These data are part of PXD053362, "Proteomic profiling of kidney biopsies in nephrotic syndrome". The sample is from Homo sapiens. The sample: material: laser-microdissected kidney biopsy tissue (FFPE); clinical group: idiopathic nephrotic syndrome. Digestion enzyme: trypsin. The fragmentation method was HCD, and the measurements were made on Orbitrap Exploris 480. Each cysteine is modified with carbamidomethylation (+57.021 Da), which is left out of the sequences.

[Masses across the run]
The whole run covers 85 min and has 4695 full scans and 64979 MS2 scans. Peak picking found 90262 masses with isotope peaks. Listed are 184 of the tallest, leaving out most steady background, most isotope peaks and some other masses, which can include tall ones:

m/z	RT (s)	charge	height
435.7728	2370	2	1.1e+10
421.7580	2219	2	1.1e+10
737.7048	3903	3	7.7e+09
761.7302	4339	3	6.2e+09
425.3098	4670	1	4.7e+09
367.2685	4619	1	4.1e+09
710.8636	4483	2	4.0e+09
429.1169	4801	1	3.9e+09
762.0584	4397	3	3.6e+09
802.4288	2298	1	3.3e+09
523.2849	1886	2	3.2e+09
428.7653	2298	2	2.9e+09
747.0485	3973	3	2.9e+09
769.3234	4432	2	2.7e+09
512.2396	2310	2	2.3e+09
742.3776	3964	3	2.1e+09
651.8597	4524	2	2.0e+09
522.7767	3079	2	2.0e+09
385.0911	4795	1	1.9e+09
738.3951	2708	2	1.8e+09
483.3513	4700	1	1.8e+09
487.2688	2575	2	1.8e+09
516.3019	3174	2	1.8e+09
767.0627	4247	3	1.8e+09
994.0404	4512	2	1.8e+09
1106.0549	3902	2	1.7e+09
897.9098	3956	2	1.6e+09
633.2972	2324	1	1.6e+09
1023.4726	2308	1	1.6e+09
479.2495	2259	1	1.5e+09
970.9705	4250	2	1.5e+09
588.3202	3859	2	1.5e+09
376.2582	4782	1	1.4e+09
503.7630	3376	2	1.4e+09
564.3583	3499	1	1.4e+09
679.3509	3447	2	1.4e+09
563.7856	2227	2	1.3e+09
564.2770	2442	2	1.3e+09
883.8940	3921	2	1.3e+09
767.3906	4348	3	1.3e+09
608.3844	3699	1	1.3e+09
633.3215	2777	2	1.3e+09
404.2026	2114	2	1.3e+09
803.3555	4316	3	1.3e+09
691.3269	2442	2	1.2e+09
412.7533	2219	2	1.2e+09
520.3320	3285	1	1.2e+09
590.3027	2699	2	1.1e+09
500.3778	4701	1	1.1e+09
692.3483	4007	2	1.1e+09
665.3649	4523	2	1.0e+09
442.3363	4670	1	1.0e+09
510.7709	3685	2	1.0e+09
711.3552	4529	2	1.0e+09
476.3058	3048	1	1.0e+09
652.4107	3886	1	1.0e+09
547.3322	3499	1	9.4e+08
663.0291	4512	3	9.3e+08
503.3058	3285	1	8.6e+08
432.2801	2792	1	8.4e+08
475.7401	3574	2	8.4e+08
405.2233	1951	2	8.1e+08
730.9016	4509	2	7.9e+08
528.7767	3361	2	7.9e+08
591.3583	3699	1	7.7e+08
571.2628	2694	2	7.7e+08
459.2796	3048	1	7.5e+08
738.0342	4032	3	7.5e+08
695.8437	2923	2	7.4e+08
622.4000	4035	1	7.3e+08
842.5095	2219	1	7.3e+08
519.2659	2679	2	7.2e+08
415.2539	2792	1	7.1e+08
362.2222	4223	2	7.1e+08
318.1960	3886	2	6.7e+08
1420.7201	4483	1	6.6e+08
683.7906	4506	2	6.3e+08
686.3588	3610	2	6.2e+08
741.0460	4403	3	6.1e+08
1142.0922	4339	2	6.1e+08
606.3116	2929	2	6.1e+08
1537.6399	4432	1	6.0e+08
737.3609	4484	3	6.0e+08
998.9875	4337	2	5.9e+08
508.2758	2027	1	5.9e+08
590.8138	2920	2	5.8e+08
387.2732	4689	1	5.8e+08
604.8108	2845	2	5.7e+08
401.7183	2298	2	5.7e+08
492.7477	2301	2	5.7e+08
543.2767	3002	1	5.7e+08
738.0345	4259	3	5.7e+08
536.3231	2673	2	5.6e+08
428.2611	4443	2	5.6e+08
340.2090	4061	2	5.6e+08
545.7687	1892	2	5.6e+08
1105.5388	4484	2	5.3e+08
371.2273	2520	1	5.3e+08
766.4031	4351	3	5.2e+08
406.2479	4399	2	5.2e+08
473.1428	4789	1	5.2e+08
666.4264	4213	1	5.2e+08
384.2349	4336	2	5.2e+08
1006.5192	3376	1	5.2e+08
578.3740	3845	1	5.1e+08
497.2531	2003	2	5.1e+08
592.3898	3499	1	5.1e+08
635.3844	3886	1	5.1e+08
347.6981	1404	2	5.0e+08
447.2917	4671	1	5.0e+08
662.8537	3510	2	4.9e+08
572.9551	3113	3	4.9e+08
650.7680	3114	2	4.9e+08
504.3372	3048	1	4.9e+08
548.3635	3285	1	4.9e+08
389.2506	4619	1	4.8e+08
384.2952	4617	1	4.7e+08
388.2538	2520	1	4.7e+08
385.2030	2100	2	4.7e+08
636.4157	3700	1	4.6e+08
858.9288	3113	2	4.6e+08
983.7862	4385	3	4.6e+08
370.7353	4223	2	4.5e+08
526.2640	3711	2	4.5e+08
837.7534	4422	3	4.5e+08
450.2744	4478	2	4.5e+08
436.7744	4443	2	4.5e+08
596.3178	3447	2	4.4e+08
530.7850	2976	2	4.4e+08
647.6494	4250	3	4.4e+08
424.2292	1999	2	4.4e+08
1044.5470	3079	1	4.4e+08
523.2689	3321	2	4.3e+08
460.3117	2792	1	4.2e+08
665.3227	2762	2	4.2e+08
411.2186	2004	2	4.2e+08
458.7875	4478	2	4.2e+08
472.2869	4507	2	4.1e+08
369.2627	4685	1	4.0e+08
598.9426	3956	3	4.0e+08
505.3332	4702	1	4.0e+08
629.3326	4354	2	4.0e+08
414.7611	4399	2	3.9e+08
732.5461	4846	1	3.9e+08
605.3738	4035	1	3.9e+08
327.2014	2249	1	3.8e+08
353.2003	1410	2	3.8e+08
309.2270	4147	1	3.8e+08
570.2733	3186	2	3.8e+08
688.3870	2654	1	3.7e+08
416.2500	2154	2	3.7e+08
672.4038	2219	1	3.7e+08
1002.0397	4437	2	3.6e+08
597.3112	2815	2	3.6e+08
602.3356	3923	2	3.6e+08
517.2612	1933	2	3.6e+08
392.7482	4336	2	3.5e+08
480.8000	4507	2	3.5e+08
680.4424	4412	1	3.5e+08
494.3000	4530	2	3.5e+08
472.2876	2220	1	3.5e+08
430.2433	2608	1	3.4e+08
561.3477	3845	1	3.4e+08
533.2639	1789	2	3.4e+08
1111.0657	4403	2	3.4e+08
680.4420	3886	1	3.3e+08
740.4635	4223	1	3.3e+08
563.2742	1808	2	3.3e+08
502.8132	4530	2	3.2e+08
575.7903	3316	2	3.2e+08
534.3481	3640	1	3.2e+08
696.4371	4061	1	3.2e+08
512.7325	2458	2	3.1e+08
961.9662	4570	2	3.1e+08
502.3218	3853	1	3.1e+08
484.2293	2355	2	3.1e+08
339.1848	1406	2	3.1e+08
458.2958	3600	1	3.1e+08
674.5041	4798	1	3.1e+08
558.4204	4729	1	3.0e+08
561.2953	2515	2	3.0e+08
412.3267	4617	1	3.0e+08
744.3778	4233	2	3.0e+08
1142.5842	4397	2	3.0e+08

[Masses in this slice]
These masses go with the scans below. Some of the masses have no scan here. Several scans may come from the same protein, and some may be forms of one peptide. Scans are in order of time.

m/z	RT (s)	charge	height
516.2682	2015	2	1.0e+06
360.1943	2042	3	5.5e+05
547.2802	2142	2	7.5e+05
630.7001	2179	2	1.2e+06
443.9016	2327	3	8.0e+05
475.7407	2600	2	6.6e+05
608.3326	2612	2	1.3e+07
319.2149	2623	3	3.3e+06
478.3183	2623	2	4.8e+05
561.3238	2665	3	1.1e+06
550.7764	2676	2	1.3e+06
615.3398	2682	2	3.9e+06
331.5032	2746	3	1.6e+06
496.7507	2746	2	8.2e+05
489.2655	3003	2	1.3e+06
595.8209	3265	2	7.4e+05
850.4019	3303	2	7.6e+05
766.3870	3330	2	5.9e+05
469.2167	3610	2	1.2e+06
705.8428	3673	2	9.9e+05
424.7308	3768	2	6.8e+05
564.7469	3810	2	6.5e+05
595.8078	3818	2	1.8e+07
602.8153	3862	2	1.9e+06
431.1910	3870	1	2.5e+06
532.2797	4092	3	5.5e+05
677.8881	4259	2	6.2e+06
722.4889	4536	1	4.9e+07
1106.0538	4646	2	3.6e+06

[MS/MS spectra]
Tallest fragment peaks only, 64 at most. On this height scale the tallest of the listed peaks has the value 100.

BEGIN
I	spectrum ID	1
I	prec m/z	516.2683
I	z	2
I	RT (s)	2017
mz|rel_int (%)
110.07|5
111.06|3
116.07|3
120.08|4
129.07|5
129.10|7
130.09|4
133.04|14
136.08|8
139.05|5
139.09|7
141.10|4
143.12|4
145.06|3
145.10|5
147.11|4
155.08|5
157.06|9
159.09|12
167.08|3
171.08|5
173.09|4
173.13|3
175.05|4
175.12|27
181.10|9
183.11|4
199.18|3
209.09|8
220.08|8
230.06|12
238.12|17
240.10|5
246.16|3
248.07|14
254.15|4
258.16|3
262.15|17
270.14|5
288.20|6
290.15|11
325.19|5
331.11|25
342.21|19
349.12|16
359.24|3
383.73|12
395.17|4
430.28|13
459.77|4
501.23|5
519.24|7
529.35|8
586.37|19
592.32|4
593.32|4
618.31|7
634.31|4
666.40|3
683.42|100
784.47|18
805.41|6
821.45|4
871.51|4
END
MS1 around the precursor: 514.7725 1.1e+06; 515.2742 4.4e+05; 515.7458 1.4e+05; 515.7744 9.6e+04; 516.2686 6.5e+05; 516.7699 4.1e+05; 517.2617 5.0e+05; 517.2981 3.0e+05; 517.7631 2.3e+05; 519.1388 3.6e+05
Candidates, best first:
  CSTPGVALAR (high, 99%)
Fragment ions:
683.42,y(7)
175.12,y(1)
331.11,b(3)-H2O
342.21,y(7)++
586.37,y(6)
784.47,y(8)
349.12,b(3)
133.04,a(1)
248.07,b(2)
430.28,y(4)
230.06,b(2)-H2O
383.73,y(8)-H2O++
220.08,a(2)
529.35,y(5)
155.08,int. PG
325.19,int. PGVA
871.51,y(9)
254.15,int. PGV
359.24,y(3)
246.16,y(2)
666.40,y(7)-NH3

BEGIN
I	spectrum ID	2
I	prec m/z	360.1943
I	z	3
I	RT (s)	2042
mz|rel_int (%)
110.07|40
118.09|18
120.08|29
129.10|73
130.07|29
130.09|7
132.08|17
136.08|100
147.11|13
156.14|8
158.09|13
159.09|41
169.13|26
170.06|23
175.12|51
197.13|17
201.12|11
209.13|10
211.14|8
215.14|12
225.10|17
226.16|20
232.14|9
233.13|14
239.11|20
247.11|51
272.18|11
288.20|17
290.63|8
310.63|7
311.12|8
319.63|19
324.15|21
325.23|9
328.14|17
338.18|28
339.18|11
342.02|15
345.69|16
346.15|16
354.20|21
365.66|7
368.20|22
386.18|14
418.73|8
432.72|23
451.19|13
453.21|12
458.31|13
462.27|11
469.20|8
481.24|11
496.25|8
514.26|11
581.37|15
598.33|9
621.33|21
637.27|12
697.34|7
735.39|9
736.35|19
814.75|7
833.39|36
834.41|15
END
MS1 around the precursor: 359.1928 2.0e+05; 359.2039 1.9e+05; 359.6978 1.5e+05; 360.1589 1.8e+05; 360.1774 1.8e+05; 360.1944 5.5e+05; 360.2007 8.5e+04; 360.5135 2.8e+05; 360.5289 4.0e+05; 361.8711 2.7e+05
Candidates, best first:
  KPVWSHEPV (high, 99%)
Fragment ions:
159.09,immonium W
110.07,immonium H
432.72,b(7)++
368.20,b(6)++
226.16,b(2)
736.35,y(6)-H2O
118.09,y(1)
197.13,y(2)-H2O
451.19,int. SHEP
215.14,y(2)
481.24,y(4)
209.13,b(2)-NH3
325.23,b(3)
598.33,b(5)
735.39,b(6)

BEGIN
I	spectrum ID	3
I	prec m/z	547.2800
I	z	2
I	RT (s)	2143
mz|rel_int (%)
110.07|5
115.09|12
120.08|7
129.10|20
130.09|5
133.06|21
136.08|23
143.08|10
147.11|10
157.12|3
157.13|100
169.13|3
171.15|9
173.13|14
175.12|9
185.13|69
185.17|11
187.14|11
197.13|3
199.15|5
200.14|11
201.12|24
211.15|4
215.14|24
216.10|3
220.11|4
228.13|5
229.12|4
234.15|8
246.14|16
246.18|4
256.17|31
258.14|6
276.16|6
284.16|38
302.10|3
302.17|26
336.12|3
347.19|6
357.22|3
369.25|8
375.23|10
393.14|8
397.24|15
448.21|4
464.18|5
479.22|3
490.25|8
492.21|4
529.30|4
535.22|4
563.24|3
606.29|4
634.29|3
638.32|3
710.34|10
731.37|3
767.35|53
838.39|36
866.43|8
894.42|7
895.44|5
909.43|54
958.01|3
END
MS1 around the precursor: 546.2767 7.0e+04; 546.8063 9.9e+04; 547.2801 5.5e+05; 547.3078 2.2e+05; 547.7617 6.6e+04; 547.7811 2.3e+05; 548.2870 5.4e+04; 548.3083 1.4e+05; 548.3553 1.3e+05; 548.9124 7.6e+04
Candidates, best first:
  ALAAGGYDVEK (high, 99%)
Fragment ions:
157.13,a(2)
185.13,b(2)
909.43,y(9)
767.35,y(7)
838.39,y(8)
256.17,b(3)
201.12,int. VE-CO
136.08,immonium Y
129.10,y(1)-H2O
115.09,int. AA-CO
710.34,y(6)
143.08,int. AA
147.11,y(1)
375.23,y(3)
490.25,y(4)
393.14,int. GGYD
258.14,y(2)-H2O
276.16,y(2)
130.09,y(1)-NH3
229.12,int. VE
336.12,int. GYD

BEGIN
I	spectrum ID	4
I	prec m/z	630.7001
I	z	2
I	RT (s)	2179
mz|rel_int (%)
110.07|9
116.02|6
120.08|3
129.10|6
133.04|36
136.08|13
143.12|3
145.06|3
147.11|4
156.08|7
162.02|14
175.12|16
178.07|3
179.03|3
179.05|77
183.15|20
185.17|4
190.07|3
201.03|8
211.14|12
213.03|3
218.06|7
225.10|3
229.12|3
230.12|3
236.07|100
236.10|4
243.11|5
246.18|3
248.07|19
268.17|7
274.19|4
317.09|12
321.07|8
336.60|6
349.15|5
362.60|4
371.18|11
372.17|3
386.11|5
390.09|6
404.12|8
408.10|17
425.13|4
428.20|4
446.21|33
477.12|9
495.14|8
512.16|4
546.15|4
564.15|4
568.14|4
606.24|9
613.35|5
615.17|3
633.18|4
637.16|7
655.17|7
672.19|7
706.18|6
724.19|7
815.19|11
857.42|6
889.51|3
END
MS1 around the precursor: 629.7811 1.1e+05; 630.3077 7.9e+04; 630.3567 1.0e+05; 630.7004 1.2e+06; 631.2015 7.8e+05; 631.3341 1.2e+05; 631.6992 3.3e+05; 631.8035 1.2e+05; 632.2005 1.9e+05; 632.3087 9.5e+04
Candidates, best first:
  SCCSCCPLGC (high, 99%)
Fragment ions:
236.07,y(2)
179.05,y(1)
133.04,immonium C(cam)
446.21,y(4)
183.15,int. PL-CO
248.07,b(2)
408.10,b(3)
211.14,int. PL
815.19,b(6)
371.18,int. CPL
477.12,b(4)-H2O
606.24,y(5)
495.14,b(4)
321.07,int. CC
655.17,b(5)
637.16,b(5)-H2O
268.17,int. PLG
218.06,y(2)-H2O
390.09,b(3)-H2O
349.15,y(3)
568.14,int. CCSC
428.20,y(4)-H2O

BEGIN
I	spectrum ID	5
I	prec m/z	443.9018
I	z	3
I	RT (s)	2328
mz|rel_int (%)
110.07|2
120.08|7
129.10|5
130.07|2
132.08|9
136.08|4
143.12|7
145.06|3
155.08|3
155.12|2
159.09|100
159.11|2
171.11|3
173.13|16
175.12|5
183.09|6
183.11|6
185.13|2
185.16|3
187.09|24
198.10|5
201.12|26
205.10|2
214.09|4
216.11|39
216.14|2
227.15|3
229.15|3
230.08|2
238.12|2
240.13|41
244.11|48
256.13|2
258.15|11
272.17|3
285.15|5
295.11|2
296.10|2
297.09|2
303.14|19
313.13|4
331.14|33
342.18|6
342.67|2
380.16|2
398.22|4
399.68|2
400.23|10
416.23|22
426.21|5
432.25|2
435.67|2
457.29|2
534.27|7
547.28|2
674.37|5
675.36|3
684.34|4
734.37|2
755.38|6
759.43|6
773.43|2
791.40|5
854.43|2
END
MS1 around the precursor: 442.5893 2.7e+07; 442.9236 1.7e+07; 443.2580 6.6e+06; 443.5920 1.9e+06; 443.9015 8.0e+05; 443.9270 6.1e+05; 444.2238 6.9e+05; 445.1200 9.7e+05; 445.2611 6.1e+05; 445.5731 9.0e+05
Candidates, best first:
  VAGFTVAHDVSAR (medium, 80%)
Fragment ions:
120.08,immonium F
143.12,a(2)
755.38,y(7)
175.12,y(1)
684.34,y(6)
171.11,b(2)
547.28,y(5)
432.25,y(4)
854.43,y(8)
342.67,y(6)++
110.07,immonium H

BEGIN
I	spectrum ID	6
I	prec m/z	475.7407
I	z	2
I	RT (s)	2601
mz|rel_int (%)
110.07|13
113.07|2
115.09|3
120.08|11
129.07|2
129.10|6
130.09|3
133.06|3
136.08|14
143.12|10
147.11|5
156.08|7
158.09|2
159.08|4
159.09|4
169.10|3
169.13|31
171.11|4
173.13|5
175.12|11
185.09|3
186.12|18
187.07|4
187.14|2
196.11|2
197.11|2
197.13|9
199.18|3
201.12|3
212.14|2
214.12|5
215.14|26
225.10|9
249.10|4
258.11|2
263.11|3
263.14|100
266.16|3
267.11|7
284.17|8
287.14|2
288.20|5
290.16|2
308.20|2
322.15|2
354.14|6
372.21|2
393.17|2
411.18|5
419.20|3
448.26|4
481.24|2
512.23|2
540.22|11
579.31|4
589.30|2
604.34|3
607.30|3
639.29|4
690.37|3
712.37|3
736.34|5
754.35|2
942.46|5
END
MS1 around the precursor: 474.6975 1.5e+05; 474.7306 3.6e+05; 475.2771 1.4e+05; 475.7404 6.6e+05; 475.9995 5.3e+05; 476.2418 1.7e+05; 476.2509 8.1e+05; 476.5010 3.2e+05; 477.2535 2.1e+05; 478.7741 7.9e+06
Candidates, best first:
  PVWSHEPV (very low, 35%)
Fragment ions:
169.13,a(2)
215.14,y(2)
110.07,immonium H
540.22,int. WSHE
197.13,b(2)
354.14,int. SHE
411.18,int. WSH
736.34,b(6)
159.09,immonium W
607.30,b(5)
754.35,y(6)
393.17,int. WSH-H2O
481.24,y(4)

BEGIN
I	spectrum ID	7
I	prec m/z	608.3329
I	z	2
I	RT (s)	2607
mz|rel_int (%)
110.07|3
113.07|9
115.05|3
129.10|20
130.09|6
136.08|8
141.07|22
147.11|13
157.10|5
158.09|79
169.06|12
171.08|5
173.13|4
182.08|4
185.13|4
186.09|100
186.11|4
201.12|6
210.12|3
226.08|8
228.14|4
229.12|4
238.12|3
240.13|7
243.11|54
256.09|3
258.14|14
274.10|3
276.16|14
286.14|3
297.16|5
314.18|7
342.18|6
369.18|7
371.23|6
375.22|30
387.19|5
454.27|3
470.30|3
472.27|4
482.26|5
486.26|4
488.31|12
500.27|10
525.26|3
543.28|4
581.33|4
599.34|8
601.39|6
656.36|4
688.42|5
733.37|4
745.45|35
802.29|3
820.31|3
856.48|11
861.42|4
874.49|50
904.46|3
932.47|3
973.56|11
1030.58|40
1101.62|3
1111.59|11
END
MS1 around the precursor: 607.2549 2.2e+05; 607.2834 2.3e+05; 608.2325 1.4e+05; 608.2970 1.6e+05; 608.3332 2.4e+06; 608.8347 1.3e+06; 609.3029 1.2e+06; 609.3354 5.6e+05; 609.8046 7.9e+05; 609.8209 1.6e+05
Candidates, best first:
  NAGVEGSLIVEK (high, 99%)
Fragment ions:
186.09,b(2)
158.09,a(2)
243.11,b(3)
874.49,y(8)
1030.58,y(10)
745.45,y(7)
375.22,y(3)
129.10,y(1)-H2O
276.16,y(2)
258.14,y(2)-H2O
147.11,y(1)
488.31,y(4)
169.06,b(2)-NH3
856.48,y(8)-H2O
973.56,y(9)
226.08,b(3)-NH3
314.18,a(4)
601.39,y(5)
130.09,y(1)-NH3
371.23,int. GSLI
342.18,b(4)
201.12,int. SL
387.19,int. EGSL
157.10,int. GV
688.42,y(6)
229.12,int. VE
228.14,int. AGV
173.13,int. SL-CO
470.30,y(4)-H2O
274.10,int. EGS
286.14,int. GVE
256.09,int. EGS-H2O
1101.62,y(11)

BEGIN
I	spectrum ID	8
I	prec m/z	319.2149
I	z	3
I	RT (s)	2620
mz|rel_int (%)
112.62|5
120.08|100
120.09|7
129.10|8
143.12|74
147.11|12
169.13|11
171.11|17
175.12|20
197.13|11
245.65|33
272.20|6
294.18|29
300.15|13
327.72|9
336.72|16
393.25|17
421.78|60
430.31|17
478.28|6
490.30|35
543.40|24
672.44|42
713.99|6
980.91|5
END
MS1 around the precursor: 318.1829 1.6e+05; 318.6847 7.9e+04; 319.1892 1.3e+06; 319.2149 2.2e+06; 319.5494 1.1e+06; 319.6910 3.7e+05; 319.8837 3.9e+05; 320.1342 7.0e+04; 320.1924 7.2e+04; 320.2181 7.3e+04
Candidates, best first:
  IGIEIIK(me)R (fairly high, 90%)
Fragment ions:
143.12,a(2)
421.78,y(7)++
672.44,y(5)
543.40,y(4)
175.12,y(1)
171.11,b(2)
430.31,y(3)
336.72,y(5)++
300.15,int. GIE
327.72,y(5)-H2O++
272.20,y(4)++

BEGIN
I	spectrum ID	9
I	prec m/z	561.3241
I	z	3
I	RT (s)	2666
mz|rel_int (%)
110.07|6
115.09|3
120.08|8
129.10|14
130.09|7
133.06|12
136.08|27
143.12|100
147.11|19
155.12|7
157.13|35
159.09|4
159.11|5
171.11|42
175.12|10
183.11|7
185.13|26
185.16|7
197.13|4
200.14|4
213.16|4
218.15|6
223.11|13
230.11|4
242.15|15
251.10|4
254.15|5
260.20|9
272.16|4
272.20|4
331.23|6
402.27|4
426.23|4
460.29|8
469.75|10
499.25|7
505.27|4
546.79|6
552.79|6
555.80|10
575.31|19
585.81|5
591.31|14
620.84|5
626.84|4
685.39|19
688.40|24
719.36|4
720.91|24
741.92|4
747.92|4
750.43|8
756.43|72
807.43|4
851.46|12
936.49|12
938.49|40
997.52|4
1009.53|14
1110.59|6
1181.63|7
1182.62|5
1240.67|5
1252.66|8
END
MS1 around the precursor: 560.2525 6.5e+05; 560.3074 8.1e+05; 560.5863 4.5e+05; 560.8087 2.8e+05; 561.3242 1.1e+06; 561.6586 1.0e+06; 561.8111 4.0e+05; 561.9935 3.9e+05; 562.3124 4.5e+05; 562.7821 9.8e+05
Candidates, best first:
  AVAASKERN(-nh3)GLSLAALK (very low, 35%)
Fragment ions:
143.12,a(2)
756.43,y(15)++
171.11,b(2)
157.13,int. LA-CO
185.13,int. LA
720.91,y(14)++
685.39,y(13)++
147.11,y(1)
242.15,b(3)
129.10,y(1)-H2O
260.20,y(2)
130.09,y(1)-NH3
331.23,y(3)
254.15,int. SLA-H2O
272.16,int. SLA
230.11,int. AAS
402.27,y(4)
747.92,y(15)-NH3++

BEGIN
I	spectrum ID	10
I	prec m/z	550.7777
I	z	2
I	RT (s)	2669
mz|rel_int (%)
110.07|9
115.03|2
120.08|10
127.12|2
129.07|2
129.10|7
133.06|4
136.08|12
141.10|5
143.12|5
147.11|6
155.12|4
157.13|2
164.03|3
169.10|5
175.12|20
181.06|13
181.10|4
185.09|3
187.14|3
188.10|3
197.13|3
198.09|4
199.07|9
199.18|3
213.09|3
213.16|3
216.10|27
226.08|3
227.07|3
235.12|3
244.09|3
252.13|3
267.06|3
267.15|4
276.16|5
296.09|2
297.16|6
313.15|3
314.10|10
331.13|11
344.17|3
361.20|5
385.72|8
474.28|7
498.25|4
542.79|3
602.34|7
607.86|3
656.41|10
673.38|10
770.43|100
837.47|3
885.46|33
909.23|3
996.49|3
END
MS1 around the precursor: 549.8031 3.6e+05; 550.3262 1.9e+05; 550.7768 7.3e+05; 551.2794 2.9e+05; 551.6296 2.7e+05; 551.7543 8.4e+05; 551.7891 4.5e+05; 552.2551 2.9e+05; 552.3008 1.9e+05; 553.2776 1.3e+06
Candidates, best first:
  SQDPAQIWR (high, 99%)
Fragment ions:
770.43,y(6)
885.46,y(7)
216.10,b(2)
175.12,y(1)
331.13,b(3)
673.38,y(5)
314.10,b(3)-NH3
199.07,b(2)-NH3
385.72,y(6)++
602.34,y(4)
474.28,y(3)
297.16,int. PAQ
141.10,int. PA-CO
361.20,y(2)
169.10,int. PA
498.25,y(8)-H2O++
198.09,b(2)-H2O
185.09,int. DP-CO
188.10,a(2)
996.49,y(8)-NH3
344.17,y(2)-NH3
244.09,int. QD
213.09,int. DP

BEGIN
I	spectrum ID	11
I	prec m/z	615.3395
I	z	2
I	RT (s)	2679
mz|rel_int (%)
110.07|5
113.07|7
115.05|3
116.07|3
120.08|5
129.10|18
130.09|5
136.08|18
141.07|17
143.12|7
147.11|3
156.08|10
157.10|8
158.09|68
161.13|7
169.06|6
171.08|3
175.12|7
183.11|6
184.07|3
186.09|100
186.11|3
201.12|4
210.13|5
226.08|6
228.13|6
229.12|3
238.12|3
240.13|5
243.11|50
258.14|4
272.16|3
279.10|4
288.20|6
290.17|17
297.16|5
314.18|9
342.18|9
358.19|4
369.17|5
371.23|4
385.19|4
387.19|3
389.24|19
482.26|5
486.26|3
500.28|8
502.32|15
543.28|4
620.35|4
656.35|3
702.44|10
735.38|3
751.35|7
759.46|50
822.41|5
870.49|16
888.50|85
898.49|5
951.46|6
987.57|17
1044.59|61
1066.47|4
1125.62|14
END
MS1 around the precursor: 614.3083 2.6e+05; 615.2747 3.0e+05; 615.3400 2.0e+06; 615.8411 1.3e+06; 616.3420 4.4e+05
Against scan 7, the neutral mass is about 14.01 Da heavier. The peaks in common include scan 7's b(2), b(3), b(4) and y(1). Shifted by that mass: scan 7's y(2) to 290.17, y(3) to 389.24, y(4) to 502.32, y(6) to 702.44, y(7) to 759.46.
Candidates, best first:
  NAGVEGSLIVE(me)K (fairly high, 90%)
Fragment ions:
186.09,b(2)
888.50,y(8)
158.09,a(2)
1044.59,y(10)
759.46,y(7)
243.11,b(3)
389.24,y(3)
129.10,y(1)-H2O
987.57,y(9)
290.17,y(2)
870.49,y(8)-H2O
502.32,y(4)
702.44,y(6)
342.18,b(4)
314.18,a(4)
157.10,int. GV
226.08,b(3)-NH3
169.06,b(2)-NH3
183.11,int. SL-H2O
228.13,int. AGV
130.09,y(1)-NH3
240.13,int. GSL-H2O
258.14,int. GSL
201.12,int. SL
371.23,y(3)-H2O
387.19,int. EGSL
147.11,y(1)
229.12,int. VE
272.16,y(2)-H2O

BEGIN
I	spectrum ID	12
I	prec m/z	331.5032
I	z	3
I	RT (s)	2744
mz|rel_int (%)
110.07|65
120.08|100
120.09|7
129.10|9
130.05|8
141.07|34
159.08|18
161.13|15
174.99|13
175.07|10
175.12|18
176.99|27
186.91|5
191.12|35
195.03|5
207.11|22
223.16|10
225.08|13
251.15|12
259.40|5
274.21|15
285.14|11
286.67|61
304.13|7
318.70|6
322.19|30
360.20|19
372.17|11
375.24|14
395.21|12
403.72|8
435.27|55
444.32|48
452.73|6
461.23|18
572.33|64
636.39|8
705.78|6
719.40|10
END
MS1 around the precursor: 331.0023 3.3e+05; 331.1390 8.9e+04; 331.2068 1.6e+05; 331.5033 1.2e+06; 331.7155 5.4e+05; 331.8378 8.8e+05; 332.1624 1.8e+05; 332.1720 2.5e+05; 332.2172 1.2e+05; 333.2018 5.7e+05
Candidates, best first:
  ADSFHIFR (high, 99%)
Fragment ions:
120.08,immonium F
110.07,immonium H
572.33,y(4)
286.67,y(4)++
435.27,y(3)
322.19,y(2)
360.20,y(5)++
159.08,a(2)
461.23,y(7)++
175.12,y(1)
251.15,int. HI
395.21,y(6)-NH3++
372.17,int. SFH
223.16,int. HI-CO
719.40,y(5)
403.72,y(6)++
452.73,y(7)-NH3++

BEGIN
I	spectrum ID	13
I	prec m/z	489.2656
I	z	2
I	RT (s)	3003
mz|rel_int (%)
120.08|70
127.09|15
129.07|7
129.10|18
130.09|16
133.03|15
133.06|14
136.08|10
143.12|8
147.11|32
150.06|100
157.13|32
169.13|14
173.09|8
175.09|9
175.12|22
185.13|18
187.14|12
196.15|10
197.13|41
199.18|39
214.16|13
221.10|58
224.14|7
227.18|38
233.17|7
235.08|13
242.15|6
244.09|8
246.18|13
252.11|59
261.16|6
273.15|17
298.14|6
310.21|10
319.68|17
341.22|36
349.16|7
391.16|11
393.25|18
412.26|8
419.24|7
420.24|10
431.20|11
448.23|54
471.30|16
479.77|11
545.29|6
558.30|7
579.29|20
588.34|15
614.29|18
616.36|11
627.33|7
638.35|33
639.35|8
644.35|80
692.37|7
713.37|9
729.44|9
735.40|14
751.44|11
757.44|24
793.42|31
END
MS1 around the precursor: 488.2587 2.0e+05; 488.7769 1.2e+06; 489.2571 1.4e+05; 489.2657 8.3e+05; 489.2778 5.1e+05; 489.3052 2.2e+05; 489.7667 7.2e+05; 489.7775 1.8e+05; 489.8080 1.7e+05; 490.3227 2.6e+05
Candidates, best first:
  NHPVPVIAM (high, 99%)
Fragment ions:
150.06,y(1)
644.35,b(6)
252.11,b(2)
221.10,y(2)
448.23,b(4)
757.44,b(7)
393.25,int. PVPV
273.15,b(5)++
235.08,b(2)-NH3
616.36,a(6)
431.20,b(4)-NH3
310.21,int. PVI
420.24,a(4)
729.44,a(7)
349.16,b(3)
627.33,b(6)-NH3
545.29,b(5)

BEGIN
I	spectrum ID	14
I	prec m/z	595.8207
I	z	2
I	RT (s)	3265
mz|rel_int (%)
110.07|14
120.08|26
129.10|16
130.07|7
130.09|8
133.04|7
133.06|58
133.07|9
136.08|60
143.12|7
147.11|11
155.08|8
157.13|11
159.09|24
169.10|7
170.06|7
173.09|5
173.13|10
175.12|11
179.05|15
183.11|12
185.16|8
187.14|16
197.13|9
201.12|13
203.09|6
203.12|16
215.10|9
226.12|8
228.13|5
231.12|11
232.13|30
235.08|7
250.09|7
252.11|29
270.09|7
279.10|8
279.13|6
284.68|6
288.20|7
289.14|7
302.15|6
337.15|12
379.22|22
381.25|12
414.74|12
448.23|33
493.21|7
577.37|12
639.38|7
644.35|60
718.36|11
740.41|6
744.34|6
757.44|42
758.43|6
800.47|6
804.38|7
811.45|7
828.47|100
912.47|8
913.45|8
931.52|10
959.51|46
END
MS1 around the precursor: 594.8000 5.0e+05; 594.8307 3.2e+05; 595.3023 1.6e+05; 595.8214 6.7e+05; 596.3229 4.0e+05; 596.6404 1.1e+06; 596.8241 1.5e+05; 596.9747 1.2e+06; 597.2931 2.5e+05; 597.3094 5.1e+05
Relative to scan 13, the neutral mass is about 213.11 Da heavier. Recurring here: scan 13's b(2), b(4), b(6) and b(7).
Candidates, best first:
  NHPVPVIAMVN (high, 99%)
Fragment ions:
828.47,b(8)
644.35,b(6)
133.06,y(1)
959.51,b(9)
757.44,b(7)
448.23,b(4)
232.13,y(2)
252.11,b(2)
379.22,b(7)++
203.12,int. MV-CO
110.07,immonium H
381.25,int. PVIA
414.74,b(8)++
577.37,int. PVPVIA
231.12,int. MV
931.52,a(9)
197.13,int. PV
215.10,y(2)-NH3
235.08,b(2)-NH3
203.09,int. AM
302.15,int. AMV
740.41,b(7)-NH3

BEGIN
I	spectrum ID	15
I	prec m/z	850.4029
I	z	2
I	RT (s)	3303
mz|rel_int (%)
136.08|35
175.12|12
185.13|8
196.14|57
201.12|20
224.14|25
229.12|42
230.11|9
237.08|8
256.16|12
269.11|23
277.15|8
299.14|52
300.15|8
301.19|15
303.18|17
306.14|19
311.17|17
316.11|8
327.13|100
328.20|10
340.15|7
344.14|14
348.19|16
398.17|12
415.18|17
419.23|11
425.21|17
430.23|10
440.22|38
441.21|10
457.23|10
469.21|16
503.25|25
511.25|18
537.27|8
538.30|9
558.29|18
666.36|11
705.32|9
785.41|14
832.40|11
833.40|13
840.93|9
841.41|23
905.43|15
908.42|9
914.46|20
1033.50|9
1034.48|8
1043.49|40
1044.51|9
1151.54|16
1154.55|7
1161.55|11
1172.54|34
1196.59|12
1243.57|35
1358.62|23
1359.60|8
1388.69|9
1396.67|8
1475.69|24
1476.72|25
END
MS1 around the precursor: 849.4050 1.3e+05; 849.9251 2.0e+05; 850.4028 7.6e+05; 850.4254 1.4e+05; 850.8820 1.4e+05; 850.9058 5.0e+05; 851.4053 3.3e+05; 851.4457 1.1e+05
Candidates, best first:
  IDLDAEEENIQEGPK (high, 99%)
Fragment ions:
229.12,b(2)
1043.49,y(9)
1243.57,y(11)
1172.54,y(10)
1358.62,y(12)
201.12,a(2)
914.46,y(8)
558.29,y(5)
415.18,int. DLDA
301.19,y(3)
344.14,int. DLD
785.41,y(7)
430.23,y(4)
457.23,b(4)
316.11,int. DAE
300.15,int. LDA
1154.55,y(10)-H2O

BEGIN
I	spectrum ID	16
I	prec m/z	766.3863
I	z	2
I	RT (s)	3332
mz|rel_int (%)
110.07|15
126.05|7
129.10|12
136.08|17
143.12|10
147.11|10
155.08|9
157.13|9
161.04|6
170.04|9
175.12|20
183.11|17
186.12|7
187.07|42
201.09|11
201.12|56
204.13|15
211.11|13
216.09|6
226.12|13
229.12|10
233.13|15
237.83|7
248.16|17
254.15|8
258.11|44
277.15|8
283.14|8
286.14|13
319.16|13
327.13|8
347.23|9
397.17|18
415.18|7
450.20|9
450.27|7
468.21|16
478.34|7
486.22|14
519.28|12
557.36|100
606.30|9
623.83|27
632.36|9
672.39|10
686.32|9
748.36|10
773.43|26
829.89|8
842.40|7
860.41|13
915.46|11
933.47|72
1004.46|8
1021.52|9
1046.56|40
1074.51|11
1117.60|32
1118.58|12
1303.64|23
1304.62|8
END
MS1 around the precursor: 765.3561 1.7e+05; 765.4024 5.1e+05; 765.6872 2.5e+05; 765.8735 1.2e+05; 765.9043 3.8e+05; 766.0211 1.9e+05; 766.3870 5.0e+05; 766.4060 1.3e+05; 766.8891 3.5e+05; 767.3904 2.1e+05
Candidates, best first: unidentified

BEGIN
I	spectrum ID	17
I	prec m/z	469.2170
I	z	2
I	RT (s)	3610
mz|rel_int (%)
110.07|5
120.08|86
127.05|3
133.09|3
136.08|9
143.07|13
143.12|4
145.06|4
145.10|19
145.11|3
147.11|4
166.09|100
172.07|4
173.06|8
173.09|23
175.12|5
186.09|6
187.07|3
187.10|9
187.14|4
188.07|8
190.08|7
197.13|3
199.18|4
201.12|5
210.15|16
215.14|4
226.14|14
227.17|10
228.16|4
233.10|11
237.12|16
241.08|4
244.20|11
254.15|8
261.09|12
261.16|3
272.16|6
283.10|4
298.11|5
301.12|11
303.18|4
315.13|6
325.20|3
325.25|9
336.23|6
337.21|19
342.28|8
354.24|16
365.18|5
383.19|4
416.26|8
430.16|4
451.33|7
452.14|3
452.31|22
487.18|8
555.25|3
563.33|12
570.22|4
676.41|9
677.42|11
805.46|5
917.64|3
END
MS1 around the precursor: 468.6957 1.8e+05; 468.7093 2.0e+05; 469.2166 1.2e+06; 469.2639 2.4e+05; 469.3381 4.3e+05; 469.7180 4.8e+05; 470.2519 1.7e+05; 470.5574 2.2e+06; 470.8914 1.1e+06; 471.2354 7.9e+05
Candidates, best first:
  DGQEGITAF (high, 99%)
Fragment ions:
166.09,y(1)
120.08,immonium F
237.12,y(2)
301.12,b(3)
173.06,b(2)
254.15,int. GIT-H2O
487.18,b(5)
315.13,int. GQE
272.16,int. GIT
145.06,a(2)
430.16,b(4)
283.10,b(3)-H2O

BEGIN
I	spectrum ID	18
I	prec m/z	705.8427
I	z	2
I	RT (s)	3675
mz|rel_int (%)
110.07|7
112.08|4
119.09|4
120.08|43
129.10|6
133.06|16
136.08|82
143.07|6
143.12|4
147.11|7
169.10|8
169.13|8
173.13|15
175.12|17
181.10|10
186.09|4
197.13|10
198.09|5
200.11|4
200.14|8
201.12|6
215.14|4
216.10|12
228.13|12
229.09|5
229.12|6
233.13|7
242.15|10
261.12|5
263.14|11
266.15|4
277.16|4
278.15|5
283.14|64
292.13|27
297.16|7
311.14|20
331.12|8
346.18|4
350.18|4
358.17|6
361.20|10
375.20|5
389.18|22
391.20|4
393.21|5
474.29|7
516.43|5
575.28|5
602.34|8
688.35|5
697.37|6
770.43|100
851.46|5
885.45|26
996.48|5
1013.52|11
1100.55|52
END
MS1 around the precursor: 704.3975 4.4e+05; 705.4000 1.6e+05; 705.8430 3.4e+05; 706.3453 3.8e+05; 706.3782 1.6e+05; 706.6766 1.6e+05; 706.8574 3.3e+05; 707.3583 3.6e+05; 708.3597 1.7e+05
Relative to scan 10, the neutral mass is about 310.13 Da heavier. Recurring here: that scan's y(1), y(2), y(3), y(4), y(6) and y(7).
Candidates, best first:
  FYSQDPAQIWR (high, 99%)
Fragment ions:
770.43,y(6)
136.08,immonium Y
283.14,a(2)
1100.55,y(9)
120.08,immonium F
885.45,y(7)
311.14,b(2)
175.12,y(1)
216.10,int. SQ
1013.52,y(8)
361.20,y(2)
242.15,int. QI
331.12,int. SQD
169.10,int. PA
602.34,y(4)
297.16,int. PAQ
474.29,y(3)
996.48,y(8)-NH3
198.09,int. SQ-H2O

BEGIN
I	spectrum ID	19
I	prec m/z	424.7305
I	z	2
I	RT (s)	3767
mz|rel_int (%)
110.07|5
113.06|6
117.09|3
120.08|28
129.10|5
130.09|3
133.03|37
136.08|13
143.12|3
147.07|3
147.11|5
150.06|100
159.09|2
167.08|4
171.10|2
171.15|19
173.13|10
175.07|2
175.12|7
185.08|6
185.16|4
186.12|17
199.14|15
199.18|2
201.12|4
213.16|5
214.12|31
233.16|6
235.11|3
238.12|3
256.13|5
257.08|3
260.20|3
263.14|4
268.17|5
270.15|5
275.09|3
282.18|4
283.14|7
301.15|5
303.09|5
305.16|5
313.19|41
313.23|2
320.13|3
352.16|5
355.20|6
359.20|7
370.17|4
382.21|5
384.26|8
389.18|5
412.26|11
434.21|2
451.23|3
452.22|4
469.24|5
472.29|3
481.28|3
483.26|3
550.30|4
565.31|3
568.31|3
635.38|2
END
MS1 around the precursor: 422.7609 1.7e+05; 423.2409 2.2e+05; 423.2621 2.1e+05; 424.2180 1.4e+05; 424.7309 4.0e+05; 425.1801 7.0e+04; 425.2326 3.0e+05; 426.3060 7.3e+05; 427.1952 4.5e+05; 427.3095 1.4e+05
Candidates, best first:
  VVNVSSIM (fairly high, 95%)
Fragment ions:
150.06,y(1)
313.19,b(3)
171.15,a(2)
199.14,b(2)
412.26,b(4)
384.26,a(4)
283.14,int. NVS-H2O
301.15,int. NVS
263.14,y(2)
481.28,b(5)-H2O
568.31,b(6)-H2O

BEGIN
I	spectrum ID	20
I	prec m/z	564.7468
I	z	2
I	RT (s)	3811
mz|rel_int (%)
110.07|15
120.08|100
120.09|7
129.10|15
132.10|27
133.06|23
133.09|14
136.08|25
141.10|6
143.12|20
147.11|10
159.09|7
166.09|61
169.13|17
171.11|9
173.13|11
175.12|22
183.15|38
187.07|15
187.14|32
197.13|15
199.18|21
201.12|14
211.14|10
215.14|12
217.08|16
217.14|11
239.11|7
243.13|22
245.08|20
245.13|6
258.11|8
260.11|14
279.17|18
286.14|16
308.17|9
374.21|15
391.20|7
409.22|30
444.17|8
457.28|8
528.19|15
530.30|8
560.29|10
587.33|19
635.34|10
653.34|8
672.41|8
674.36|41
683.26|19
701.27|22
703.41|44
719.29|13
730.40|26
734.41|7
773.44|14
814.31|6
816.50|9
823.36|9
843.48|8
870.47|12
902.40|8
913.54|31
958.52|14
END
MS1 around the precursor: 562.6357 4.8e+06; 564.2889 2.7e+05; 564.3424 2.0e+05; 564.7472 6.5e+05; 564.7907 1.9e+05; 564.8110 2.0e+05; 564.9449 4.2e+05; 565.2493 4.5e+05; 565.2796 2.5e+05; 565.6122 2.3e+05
Candidates, best first:
  QEGETSSMIF (high, 99%)
Fragment ions:
120.08,immonium F
166.09,y(1)
701.27,b(7)-H2O
279.17,y(2)
528.19,b(5)-NH3
719.29,b(7)
444.17,b(4)
258.11,b(2)

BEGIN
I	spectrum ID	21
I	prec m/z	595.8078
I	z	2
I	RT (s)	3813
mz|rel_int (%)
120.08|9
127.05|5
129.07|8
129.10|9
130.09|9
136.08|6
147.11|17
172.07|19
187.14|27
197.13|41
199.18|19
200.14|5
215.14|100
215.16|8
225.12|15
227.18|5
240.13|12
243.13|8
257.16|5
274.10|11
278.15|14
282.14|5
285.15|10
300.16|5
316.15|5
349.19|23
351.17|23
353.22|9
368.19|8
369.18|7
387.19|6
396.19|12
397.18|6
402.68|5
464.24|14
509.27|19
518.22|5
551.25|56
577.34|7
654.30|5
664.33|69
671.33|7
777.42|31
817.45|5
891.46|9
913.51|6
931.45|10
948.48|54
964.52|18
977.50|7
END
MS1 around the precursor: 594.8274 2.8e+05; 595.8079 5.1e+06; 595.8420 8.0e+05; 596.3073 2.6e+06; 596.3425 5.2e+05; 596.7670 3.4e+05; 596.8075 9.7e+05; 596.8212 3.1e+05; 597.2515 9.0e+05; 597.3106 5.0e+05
Candidates, best first:
  EIGNIISDAMK (high, 99%)
Fragment ions:
215.14,a(2)
664.33,y(6)
551.25,y(5)
948.48,y(9)
777.42,y(7)
349.19,y(3)
199.18,int. II-CO
172.07,int. GN
509.27,b(5)-H2O
147.11,y(1)
225.12,b(2)-H2O
278.15,y(2)
396.19,b(4)-H2O
274.10,int. SDA
931.45,y(9)-NH3
285.15,int. IGN
891.46,y(8)
129.10,y(1)-H2O
130.09,y(1)-NH3
243.13,b(2)
387.19,int. ISDA
282.14,b(3)-H2O
227.18,int. II

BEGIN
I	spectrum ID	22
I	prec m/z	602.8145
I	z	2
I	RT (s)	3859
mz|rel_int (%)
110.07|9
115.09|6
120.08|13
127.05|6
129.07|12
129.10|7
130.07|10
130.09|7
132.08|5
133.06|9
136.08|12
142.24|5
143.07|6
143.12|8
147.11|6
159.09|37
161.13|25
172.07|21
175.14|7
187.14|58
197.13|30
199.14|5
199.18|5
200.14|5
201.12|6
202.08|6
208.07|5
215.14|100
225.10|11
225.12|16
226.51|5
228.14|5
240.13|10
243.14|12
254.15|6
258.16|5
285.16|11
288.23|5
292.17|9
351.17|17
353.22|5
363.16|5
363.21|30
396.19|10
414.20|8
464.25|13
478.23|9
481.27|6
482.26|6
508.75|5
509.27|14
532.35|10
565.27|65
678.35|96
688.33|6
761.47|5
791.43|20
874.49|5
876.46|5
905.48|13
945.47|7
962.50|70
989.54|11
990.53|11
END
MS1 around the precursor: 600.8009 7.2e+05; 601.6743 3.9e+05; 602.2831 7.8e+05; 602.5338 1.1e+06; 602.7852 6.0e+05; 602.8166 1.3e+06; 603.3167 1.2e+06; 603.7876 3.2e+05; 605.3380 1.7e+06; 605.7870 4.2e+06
Candidates, best first: unidentified

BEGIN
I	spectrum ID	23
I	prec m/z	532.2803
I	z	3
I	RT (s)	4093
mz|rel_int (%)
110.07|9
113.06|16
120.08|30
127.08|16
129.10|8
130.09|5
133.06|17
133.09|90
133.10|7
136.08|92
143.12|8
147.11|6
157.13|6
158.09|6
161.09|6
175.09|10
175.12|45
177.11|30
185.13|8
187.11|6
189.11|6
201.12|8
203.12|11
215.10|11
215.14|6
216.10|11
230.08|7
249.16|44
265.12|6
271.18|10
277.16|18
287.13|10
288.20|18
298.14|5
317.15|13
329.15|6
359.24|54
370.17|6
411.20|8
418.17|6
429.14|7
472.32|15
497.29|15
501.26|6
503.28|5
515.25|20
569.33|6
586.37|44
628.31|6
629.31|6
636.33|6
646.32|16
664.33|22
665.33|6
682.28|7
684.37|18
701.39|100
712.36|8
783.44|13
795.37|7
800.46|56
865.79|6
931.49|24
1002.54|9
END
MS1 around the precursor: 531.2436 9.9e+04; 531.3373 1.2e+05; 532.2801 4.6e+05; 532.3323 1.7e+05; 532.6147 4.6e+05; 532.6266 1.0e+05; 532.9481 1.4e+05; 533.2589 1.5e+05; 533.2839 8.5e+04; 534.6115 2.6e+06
Candidates, best first:
  YLTSQAMVDNLALR (high, 99%)
Fragment ions:
701.39,y(6)
136.08,immonium Y
800.46,y(7)
359.24,y(3)
175.12,y(1)
249.16,a(2)
586.37,y(5)
931.49,y(8)
664.33,b(6)
288.20,y(2)
684.37,y(6)-NH3
277.16,b(2)
646.32,b(6)-H2O
472.32,y(4)
783.44,y(7)-NH3
317.15,int. TSQ
216.10,int. SQ
215.10,int. VD
271.18,y(2)-NH3
287.13,int. SQA
1002.54,y(9)
185.13,int. LA
230.08,int. DN
795.37,b(7)
187.11,int. VD-CO
215.14,int. LT
569.33,y(5)-NH3
157.13,int. LA-CO
158.09,y(1)-NH3
418.17,int. SQAM
636.33,a(6)

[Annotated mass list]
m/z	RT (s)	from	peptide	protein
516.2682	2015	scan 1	CSTPGVALAR	ECHDC3
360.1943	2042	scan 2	KPVWSHEPV	ECHDC3
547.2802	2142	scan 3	ALAAGGYDVEK	H1-5
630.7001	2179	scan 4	SCCSCCPLGC	MT1H (or a close relative)
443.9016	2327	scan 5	VAGFTVAHDVSAR (uncertain)	FAHD2A (or a close relative), if the peptide is right
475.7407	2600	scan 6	PVWSHEPV (only a guess)	ECHDC3, if the peptide is right
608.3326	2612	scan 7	NAGVEGSLIVEK	HSPD1
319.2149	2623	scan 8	IGIEIIK(me)R	HSPD1
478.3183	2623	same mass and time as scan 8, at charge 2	IGIEIIK(me)R	HSPD1
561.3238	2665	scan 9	AVAASKERN(-nh3)GLSLAALK (only a guess)	H1-5, if the peptide is right
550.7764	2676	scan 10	SQDPAQIWR	ALDH5A1
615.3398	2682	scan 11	NAGVEGSLIVE(me)K	HSPD1
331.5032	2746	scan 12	ADSFHIFR	SLC5A1 (or a close relative)
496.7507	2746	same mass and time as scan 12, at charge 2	ADSFHIFR	SLC5A1 (or a close relative)
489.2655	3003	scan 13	NHPVPVIAM	ECHDC3
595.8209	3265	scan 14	NHPVPVIAMVN	ECHDC3
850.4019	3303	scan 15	IDLDAEEENIQEGPK	SLC5A1
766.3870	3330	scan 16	unlabelled	-
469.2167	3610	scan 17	DGQEGITAF	ECHDC3
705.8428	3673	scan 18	FYSQDPAQIWR	ALDH5A1
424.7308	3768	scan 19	VVNVSSIM	CBR1
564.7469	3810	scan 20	QEGETSSMIF	FAHD1
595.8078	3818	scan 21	EIGNIISDAMK	HSPD1
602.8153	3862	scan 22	unlabelled	-
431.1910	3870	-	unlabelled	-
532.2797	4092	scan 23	YLTSQAMVDNLALR	ECHDC3
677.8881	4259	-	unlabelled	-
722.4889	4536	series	likely an ethoxylated polymer, in a series 44.026 Da apart in neutral mass	-
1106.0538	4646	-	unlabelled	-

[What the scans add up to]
- Scans 1, 2, 13, 14, 17 and 23: 6 peptides of Enoyl-CoA hydratase domain-containing protein 3, mitochondrial (ECHDC3, Q96DC8). These scans cover residues 137-147, 183-192, 268-290 and 295-303 of its 303 residues. Scan 6 may belong here too.
- Scans 7, 8, 11 and 21: 3 peptides of 60 kDa heat shock protein, mitochondrial (HSPD1, P10809). These scans cover residues 181-191, 463-470 and 482-493 of its 573 residues.
- Scans 10 and 18: 2 peptides of Succinate-semialdehyde dehydrogenase, mitochondrial (ALDH5A1, P51649). These scans cover residues 470-480 of its 535 residues.
- Scans 12 and 15: 2 peptides of Sodium/glucose cotransporter 1 (SLC5A1, P13866). These scans cover residues 260-267 and 571-585 of its 664 residues. 1 of the peptides could also come from a close relative.